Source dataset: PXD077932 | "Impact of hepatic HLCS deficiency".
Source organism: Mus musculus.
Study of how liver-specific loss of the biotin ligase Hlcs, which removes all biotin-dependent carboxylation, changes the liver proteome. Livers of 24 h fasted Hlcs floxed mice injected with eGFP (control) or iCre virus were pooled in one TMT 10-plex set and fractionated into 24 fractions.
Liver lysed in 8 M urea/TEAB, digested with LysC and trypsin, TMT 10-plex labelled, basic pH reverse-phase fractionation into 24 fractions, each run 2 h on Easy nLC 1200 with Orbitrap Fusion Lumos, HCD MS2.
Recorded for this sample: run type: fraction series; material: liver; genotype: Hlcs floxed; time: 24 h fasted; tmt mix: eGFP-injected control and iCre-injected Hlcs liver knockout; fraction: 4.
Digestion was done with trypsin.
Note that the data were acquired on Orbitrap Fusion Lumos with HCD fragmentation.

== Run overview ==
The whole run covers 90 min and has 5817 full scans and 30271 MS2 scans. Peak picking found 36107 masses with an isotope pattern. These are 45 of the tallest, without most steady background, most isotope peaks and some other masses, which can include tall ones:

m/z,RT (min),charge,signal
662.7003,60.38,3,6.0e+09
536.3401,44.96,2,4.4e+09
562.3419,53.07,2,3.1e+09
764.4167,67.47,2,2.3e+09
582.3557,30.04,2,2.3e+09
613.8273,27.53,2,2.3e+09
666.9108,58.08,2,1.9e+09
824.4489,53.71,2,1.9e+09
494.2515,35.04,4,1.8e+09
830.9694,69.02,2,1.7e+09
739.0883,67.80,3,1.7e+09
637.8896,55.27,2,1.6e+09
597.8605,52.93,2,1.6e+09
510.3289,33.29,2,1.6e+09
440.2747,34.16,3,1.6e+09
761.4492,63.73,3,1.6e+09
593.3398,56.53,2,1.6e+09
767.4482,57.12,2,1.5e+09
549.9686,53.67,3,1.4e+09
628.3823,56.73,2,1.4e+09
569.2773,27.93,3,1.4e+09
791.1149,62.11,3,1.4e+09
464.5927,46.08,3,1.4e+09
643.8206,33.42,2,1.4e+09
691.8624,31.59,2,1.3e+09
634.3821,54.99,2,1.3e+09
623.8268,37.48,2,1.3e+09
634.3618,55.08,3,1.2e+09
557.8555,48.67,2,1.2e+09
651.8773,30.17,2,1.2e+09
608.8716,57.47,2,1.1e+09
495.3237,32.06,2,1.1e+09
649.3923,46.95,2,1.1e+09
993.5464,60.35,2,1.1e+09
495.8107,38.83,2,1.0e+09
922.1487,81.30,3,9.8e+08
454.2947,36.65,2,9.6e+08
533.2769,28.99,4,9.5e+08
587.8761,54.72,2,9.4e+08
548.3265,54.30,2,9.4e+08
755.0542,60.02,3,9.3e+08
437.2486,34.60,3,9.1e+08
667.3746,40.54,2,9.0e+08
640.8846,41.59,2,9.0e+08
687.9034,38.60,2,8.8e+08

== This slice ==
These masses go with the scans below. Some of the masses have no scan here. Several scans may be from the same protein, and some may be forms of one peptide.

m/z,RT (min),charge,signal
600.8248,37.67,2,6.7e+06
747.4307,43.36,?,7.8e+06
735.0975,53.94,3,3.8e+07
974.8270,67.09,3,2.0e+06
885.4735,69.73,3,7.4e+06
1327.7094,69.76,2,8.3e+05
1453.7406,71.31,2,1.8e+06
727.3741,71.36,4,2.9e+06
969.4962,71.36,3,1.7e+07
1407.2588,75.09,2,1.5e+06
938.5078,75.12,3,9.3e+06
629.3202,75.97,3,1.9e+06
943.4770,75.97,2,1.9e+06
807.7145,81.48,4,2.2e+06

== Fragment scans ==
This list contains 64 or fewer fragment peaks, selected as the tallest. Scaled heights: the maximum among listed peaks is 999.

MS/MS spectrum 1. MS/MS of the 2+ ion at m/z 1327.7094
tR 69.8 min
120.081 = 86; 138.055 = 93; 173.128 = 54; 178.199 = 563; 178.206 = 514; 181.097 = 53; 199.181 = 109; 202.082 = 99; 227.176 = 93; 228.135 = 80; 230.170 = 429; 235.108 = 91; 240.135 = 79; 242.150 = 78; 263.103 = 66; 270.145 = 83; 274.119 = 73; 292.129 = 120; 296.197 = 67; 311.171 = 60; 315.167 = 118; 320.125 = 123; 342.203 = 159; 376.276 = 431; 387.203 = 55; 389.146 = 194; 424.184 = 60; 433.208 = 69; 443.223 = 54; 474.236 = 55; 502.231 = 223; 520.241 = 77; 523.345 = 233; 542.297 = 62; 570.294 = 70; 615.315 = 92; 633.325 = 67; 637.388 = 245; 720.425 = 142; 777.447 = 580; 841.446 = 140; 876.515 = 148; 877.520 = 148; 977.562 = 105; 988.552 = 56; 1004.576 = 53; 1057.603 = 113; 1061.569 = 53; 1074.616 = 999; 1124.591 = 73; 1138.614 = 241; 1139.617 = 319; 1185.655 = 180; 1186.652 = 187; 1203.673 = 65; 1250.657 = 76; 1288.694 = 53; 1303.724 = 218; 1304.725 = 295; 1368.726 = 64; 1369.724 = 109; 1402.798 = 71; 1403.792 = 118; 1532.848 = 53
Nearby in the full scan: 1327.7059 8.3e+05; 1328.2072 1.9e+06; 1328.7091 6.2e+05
Ions assigned: 376.276: y1 +K(tmt); 523.345: y2 +F; 637.388: y3 +N; 841.446: y5 +GM(ox); 1138.614: y8 +PTV; 227.176: b2 +LL; 342.203: b3 +D; 633.325: b6 +FGS; 720.425: y4-CH4SO; 777.447: y5-CH4SO; 876.515: y6-CH4SO; 977.562: y7-CH4SO; 1074.616: y8-CH4SO; 1303.724: y10-CH4SO; 1402.798: y11-CH4SO; 615.315: b6-H2O; 199.181: a2; 120.081: imm(F); 230.170: tag ion; 877.520: y6-CH4SO isotope; 1139.617: y8 isotope; 1304.725: y10-CH4SO isotope; 1403.792: y11-CH4SO isotope
Candidate: LLDFGSLSNLQVTQPTVGM(ox)NFK(tmt) (90%)

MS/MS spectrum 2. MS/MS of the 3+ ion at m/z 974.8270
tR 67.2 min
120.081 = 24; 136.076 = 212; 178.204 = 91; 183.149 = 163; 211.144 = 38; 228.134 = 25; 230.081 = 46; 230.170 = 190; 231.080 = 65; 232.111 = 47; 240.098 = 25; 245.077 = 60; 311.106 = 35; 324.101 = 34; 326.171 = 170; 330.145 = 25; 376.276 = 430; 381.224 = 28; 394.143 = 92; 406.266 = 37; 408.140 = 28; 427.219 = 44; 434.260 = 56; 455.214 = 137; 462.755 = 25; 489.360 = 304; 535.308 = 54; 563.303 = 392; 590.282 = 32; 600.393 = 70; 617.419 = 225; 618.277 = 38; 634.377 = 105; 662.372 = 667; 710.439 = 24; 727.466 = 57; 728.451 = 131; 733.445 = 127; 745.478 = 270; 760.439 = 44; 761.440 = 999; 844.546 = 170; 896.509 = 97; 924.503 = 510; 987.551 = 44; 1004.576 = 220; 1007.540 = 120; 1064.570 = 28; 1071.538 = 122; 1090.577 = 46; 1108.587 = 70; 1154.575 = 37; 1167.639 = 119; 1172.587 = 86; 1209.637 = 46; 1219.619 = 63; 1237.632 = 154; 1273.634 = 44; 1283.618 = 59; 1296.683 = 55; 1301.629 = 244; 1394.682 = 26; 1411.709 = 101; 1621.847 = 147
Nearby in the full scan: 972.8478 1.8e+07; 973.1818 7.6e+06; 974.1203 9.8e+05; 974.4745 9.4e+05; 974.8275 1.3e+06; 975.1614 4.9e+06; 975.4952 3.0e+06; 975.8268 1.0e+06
Ions assigned: 376.276: y1 +K(tmt); 489.360: y2 +L; 617.419: y3 +Q; 745.478: y4 +Q; 844.546: y5 +V; 1004.576: y6 +C(cam); 1167.639: y7 +Y; 1296.683: y8 +E; 1411.709: y9 +D; 1621.847: y11 +PI; 434.260: b2 +(tmt)-GF; 563.303: b3 +E; 662.372: b4 +V; 761.440: b5 +V; 924.503: b6 +Y; 1071.538: b7 +M(ox); 1172.587: b8 +T; 1301.629: b9 +E; 600.393: y3-NH3; 727.466: y4-H2O; 728.451: y4-NH3; 987.551: y6-NH3; 1394.682: y9-NH3; 1007.540: b7-CH4SO; 1108.587: b8-CH4SO; 1154.575: b8-H2O; 1237.632: b9-CH4SO; 1283.618: b9-H2O; 406.266: a2; 535.308: a3; 634.377: a4; 733.445: a5; 896.509: a6; 1273.634: a9; 183.149: internal-PI-CO; 211.144: internal-PI; 228.134: internal-VQ; 245.077: internal-DE; 311.106: internal-YM(ox); 324.101: internal-YC(cam); 326.171: internal-PID; 408.140: internal-DEY; 455.214: internal-EPID; 618.277: internal-PIDEY; 120.081: imm(F); 136.076: imm(Y); 230.170: tag ion
Candidate: (tmt)-GFEVVYM(ox)TEPIDEYC(cam)VQQLK(tmt) (99%)

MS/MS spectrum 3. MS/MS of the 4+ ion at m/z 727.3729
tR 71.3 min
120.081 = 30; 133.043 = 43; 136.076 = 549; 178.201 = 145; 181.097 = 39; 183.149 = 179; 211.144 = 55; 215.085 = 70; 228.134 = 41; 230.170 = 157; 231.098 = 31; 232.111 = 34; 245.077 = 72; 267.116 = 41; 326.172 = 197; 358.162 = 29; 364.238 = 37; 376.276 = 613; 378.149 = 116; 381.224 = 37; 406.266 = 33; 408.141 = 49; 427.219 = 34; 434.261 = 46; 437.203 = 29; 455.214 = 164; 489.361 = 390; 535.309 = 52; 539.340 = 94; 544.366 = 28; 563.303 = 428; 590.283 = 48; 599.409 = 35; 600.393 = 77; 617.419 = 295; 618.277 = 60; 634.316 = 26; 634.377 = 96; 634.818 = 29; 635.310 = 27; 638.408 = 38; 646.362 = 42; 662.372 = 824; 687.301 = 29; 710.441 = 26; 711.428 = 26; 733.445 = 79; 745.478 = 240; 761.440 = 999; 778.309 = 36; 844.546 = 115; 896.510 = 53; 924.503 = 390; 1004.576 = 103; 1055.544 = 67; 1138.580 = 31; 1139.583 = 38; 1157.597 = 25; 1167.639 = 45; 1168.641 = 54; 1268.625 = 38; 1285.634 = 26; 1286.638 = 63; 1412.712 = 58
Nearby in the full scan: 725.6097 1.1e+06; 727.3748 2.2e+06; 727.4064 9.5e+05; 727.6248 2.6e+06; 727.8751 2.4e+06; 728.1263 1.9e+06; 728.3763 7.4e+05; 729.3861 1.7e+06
Against scan 2, this peptide measures about 16.00 Da lighter. Shared peaks include scan 2's b6, y1, y2, y3, y4, y5, y6 and y7. Moved by the same mass: scan 2's b7 to 1055.544, b9 to 1285.634.
Ions assigned: 376.276: y1 +K(tmt); 489.361: y2 +L; 617.419: y3 +Q; 745.478: y4 +Q; 844.546: y5 +V; 1004.576: y6 +C(cam); 1167.639: y7 +Y; 434.261: b2 +(tmt)-GF; 563.303: b3 +E; 662.372: b4 +V; 761.440: b5 +V; 924.503: b6 +Y; 1055.544: b7 +M; 1285.634: b9 +TE; 599.409: y3-H2O; 600.393: y3-NH3; 1138.580: b8-H2O; 406.266: a2; 535.309: a3; 634.377: a4; 733.445: a5; 896.510: a6; 183.149: internal-PI-CO; 211.144: internal-PI; 228.134: internal-VQ; 231.098: internal-TE; 245.077: internal-DE; 326.172: internal-PID; 358.162: internal-IDE; 408.141: internal-DEY; 455.214: internal-EPID; 618.277: internal-PIDEY; 778.309: internal-PIDEYC(cam); 120.081: imm(F); 133.043: imm(C(cam)); 136.076: imm(Y); 230.170: tag ion; 1139.583: b8-H2O isotope; 1168.641: y7 isotope
Candidate: (tmt)-GFEVVYMTEPIDEYC(cam)VQQLK(tmt) (99%)

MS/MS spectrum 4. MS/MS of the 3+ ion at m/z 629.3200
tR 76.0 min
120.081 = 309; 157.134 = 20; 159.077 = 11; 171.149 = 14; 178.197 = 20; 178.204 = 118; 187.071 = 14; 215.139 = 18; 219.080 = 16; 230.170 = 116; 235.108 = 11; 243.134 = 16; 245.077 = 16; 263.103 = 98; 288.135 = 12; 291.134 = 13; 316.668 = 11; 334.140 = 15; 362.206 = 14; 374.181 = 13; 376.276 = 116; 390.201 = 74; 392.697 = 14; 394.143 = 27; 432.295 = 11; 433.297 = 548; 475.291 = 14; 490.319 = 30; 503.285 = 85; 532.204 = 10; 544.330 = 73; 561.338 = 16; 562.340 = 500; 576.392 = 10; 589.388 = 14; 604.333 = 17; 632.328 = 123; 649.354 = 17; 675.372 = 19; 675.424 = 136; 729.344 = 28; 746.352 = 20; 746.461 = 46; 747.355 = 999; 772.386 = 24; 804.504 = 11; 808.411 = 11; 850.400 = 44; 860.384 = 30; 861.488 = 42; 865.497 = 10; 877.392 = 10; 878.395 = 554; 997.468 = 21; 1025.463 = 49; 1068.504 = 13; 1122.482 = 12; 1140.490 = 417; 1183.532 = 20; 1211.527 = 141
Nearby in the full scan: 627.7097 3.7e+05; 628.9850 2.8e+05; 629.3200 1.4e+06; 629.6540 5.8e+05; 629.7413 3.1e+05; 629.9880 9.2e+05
Ions assigned: 376.276: y1 +K(tmt); 433.297: y2 +G; 562.340: y3 +E; 675.424: y4 +L; 746.461: y5 +A; 861.488: y6 +D; 390.201: b1 +(tmt)-C(cam); 503.285: b2 +L; 632.328: b3 +E; 747.355: b4 +D; 878.395: b5 +M; 1025.463: b6 +F; 1140.490: b7 +D; 1211.527: b8 +A; 544.330: y3-H2O; 729.344: b4-H2O; 860.384: b5-H2O; 1122.482: b7-H2O; 362.206: a1; 475.291: a2; 604.333: a3; 850.400: a5; 997.468: a6; 1183.532: a8; 159.077: internal-DA-CO; 187.071: internal-DA; 215.139: internal-LE-CO; 235.108: internal-FD-CO; 243.134: internal-LE; 245.077: internal-ED; 263.103: internal-FD; 334.140: internal-FDA; 394.143: internal-DMF; 120.081: imm(F); 230.170: tag ion
Candidate: (tmt)-C(cam)LEDMFDALEGK(tmt) (99%)

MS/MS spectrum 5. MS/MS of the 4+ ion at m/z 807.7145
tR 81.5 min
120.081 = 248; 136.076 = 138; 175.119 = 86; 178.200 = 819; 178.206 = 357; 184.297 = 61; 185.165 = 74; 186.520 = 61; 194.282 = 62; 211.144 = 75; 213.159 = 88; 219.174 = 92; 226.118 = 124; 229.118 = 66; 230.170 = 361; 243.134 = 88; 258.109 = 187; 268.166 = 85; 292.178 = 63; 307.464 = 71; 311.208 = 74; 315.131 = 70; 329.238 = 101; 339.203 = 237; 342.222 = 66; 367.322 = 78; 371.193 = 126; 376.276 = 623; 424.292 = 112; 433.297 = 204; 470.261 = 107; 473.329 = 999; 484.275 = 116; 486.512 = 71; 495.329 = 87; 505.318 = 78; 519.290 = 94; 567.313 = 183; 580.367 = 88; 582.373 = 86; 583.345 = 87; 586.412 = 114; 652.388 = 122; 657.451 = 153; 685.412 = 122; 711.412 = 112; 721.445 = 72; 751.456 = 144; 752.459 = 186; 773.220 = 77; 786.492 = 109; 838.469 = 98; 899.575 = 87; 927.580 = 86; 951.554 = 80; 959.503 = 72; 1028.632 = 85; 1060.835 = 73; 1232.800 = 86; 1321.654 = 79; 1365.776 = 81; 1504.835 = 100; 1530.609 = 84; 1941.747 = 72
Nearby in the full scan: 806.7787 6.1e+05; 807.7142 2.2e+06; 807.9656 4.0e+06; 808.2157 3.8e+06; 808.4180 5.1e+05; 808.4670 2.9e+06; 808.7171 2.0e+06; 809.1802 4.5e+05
Ions assigned: 376.276: y1 +K(tmt); 473.329: y2 +P; 586.412: y3 +L; 657.451: y4 +A; 786.492: y5 +E; 899.575: y6 +L; 213.159: b2 +IV; 470.261: b4 +QE; 583.345: b5 +I; 185.165: a2; 258.109: internal-DAA; 339.203: internal-IPQ; 371.193: internal-QEI; 567.313: internal-PQLLD; 230.170: tag ion
Candidate: IVQEIPQLLDAAASPLIAEQEVLEALPK(tmt) (90%)

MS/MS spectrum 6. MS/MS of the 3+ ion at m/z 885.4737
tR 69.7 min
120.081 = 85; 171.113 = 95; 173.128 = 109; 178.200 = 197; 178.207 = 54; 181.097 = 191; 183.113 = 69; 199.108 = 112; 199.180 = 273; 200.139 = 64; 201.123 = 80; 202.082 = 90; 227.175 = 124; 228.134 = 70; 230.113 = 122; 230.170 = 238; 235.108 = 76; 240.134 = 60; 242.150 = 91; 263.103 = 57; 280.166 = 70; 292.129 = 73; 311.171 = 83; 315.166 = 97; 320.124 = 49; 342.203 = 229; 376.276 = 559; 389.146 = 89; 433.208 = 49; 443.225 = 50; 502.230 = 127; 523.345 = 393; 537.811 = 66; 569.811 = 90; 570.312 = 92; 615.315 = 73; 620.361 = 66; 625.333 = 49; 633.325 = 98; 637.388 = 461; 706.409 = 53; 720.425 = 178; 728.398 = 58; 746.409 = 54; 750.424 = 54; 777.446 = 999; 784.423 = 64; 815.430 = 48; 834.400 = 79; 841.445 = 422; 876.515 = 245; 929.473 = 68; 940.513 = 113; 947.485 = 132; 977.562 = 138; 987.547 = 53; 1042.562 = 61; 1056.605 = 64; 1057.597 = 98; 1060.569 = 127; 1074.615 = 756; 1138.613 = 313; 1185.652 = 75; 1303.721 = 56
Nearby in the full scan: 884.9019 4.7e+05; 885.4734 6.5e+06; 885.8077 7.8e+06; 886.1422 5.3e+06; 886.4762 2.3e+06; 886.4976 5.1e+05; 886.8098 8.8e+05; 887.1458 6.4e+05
Same neutral mass as scan 1, at another charge and at about the same time. Shared peaks include that scan's b2, b3, b6, y1, y2, y3, y5 and y8.
Ions assigned: 376.276: y1 +K(tmt); 523.345: y2 +F; 637.388: y3 +N; 784.423: y4 +M(ox); 841.445: y5 +G; 940.513: y6 +V; 1138.613: y8 +PT; 569.811: y8^2+; 227.175: b2 +LL; 342.203: b3 +D; 633.325: b6 +FGS; 746.409: b7 +L; 947.485: b9 +SN; 1060.569: b10 +L; 620.361: y3-NH3; 720.425: y4-CH4SO; 777.446: y5-CH4SO; 876.515: y6-CH4SO; 977.562: y7-CH4SO; 1074.615: y8-CH4SO; 537.811: y8-CH4SO^2+; 625.333: y9-NH3^2+; 1303.721: y10-CH4SO; 615.315: b6-H2O; 728.398: b7-H2O; 815.430: b8-H2O; 929.473: b9-H2O; 1042.562: b10-H2O; 199.180: a2; 171.113: internal-PT-CO; 173.128: internal-SL-CO; 181.097: internal-PT-H2O; 183.113: internal-SL-H2O; 199.108: internal-PT; 200.139: internal-NL-CO; 201.123: internal-SL; 202.082: internal-SN; 228.134: internal-NL; 230.113: internal-TQ; 235.108: internal-DF-CO; 242.150: internal-LQ; 263.103: internal-DF; 292.129: internal-FGS; 315.166: internal-LSN; 320.124: internal-DFG; 433.208: internal-LDFG; 443.225: internal-SNLQ; 502.230: internal-PTVGM(ox); 120.081: imm(F); 230.170: tag ion; 570.312: y8^2+ isotope
Candidate: LLDFGSLSNLQVTQPTVGM(ox)NFK(tmt) (99%)

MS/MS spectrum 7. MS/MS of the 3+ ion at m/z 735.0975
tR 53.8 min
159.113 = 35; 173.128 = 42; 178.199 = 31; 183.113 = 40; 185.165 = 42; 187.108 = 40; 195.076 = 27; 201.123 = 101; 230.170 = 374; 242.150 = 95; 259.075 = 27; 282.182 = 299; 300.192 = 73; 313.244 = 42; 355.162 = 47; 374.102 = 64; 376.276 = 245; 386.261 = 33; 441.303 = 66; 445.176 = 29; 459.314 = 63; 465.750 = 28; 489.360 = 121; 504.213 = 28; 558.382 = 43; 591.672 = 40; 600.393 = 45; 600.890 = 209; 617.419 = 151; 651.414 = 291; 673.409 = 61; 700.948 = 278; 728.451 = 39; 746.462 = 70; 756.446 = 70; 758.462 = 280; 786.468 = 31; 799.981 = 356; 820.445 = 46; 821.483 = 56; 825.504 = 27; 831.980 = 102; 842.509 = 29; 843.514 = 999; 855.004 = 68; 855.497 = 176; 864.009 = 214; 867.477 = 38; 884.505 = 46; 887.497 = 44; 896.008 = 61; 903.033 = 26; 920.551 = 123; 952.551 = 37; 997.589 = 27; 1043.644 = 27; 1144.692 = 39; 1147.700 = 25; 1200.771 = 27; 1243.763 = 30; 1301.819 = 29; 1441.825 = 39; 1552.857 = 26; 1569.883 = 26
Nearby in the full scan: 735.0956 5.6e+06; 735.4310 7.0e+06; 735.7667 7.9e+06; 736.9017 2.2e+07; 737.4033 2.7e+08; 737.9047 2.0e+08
Ions assigned: -
Candidate: unassigned

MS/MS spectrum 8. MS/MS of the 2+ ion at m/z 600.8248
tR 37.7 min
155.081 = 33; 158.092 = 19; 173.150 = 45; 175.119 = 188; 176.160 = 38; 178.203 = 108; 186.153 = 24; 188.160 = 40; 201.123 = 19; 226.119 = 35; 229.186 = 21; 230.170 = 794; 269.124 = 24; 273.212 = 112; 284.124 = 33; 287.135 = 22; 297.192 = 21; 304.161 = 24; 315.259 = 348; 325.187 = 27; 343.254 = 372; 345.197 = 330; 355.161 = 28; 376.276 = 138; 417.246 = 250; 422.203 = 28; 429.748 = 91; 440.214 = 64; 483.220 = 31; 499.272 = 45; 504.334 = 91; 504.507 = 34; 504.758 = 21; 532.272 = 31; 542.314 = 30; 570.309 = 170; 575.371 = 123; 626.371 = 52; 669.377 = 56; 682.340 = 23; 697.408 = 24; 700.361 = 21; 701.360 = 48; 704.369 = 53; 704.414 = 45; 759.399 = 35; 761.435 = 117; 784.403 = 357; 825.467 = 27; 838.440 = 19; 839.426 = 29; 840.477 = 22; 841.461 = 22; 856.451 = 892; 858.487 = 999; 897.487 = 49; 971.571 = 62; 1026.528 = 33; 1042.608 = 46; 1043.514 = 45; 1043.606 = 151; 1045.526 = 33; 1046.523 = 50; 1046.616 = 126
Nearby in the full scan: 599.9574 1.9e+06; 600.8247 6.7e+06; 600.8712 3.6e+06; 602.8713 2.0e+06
Ions assigned: 175.119: y1 +R; 304.161: y2 +E; 417.246: y3 +L; 532.272: y4 +D; 759.399: y7 +GAV; 856.451: y8 +P; 345.197: b1 +(tmt)-D; 499.272: b3 +PG; 570.309: b4 +A; 669.377: b5 +V; 784.403: b6 +D; 897.487: b7 +L; 1026.528: b8 +E; 158.092: y1-NH3; 287.135: y2-NH3; 838.440: y8-H2O; 839.426: y8-NH3; 542.314: a4; 226.119: internal-PGA; 325.187: internal-PGAV; 440.214: internal-PGAVD; 230.170: tag ion
Candidate: (tmt)-DPGAVDLER (99%)
Probably co-isolated: (tmt)-LPGEAQK(tmt) (2+, m/z 600.87): 376.276: y1; 504.334: y2; 575.371: y3; 626.371: b4; 697.408: b5; 704.414: y4; 761.435: y5; 825.467: b6; 858.487: y6

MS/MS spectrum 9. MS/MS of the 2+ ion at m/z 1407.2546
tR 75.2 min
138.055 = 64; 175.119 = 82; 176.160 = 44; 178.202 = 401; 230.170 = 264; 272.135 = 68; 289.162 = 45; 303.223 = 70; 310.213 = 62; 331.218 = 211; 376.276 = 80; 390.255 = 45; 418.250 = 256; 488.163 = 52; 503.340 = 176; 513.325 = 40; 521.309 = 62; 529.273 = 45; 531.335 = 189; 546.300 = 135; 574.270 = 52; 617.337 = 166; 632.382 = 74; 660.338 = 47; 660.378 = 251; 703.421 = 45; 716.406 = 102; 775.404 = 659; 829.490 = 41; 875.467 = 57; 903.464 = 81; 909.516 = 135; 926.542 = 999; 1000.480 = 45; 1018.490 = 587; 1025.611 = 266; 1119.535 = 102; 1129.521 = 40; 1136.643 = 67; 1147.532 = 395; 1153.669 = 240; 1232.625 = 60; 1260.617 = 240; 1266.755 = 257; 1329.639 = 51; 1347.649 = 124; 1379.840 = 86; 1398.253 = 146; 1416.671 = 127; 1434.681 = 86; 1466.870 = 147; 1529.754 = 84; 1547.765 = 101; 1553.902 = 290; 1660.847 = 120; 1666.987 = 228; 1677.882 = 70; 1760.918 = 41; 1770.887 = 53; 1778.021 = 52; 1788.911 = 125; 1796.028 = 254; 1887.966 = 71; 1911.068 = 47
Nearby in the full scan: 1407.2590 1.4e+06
Ions assigned: 175.119: y1 +R; 289.162: y2 +N; 546.300: y5 +GTV; 617.337: y6 +A; 716.406: y7 +V; 829.490: y8 +L; 926.542: y9 +P; 1025.611: y10 +V; 1153.669: y11 +Q; 1266.755: y12 +L; 1379.840: y13 +L; 1466.870: y14 +S; 1553.902: y15 +S; 1666.987: y16 +L; 1796.028: y17 +E; 1911.068: y18 +D; 331.218: b1 +(tmt)-T; 418.250: b2 +S; 531.335: b3 +I; 660.378: b4 +E; 775.404: b5 +D; 903.464: b6 +Q; 1018.490: b7 +D; 1147.532: b8 +E; 1260.617: b9 +L; 1347.649: b10 +S; 1434.681: b11 +S; 1547.765: b12 +L; 1660.847: b13 +L; 1788.911: b14 +Q; 1887.966: b15 +V; 272.135: y2-NH3; 529.273: y5-NH3; 909.516: y9-NH3; 1136.643: y11-NH3; 1778.021: y17-H2O; 513.325: b3-H2O; 1000.480: b7-H2O; 1129.521: b8-H2O; 1329.639: b10-H2O; 1416.671: b11-H2O; 1529.754: b12-H2O; 1770.887: b14-H2O; 303.223: a1; 390.255: a2; 503.340: a3; 632.382: a4; 875.467: a6; 1119.535: a8; 1232.625: a9; 1760.918: a14; 1398.253: p-H2O^2+; 310.213: internal-VPL; 488.163: internal-EDQD; 230.170: tag ion
Candidate: (tmt)-TSIEDQDELSSLLQVPLVAGTVNR (99%)

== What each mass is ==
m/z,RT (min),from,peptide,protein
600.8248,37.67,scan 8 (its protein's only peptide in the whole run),(tmt)-DPGAVDLER,Mif4gd (rests on one peptide)
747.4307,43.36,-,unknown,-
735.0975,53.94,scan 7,unknown,-
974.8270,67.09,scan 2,(tmt)-GFEVVYM(ox)TEPIDEYC(cam)VQQLK(tmt),Hsp90ab1
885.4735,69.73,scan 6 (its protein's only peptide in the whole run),LLDFGSLSNLQVTQPTVGM(ox)NFK(tmt),Rps17 (rests on one peptide)
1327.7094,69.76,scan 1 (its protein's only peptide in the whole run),LLDFGSLSNLQVTQPTVGM(ox)NFK(tmt),Rps17 (rests on one peptide)
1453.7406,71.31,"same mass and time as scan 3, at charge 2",(tmt)-GFEVVYMTEPIDEYC(cam)VQQLK(tmt),Hsp90ab1
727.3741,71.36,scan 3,(tmt)-GFEVVYMTEPIDEYC(cam)VQQLK(tmt),Hsp90ab1
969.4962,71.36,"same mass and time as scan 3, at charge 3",(tmt)-GFEVVYMTEPIDEYC(cam)VQQLK(tmt),Hsp90ab1
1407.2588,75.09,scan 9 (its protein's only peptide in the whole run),(tmt)-TSIEDQDELSSLLQVPLVAGTVNR,Eif6 (rests on one peptide)
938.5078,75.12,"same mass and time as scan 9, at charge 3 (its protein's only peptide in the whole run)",(tmt)-TSIEDQDELSSLLQVPLVAGTVNR,Eif6 (rests on one peptide)
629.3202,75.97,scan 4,(tmt)-C(cam)LEDMFDALEGK(tmt),Cpt2
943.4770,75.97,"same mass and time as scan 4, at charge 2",(tmt)-C(cam)LEDMFDALEGK(tmt),Cpt2
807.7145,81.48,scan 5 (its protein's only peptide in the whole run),IVQEIPQLLDAAASPLIAEQEVLEALPK(tmt),Nceh1 (rests on one peptide)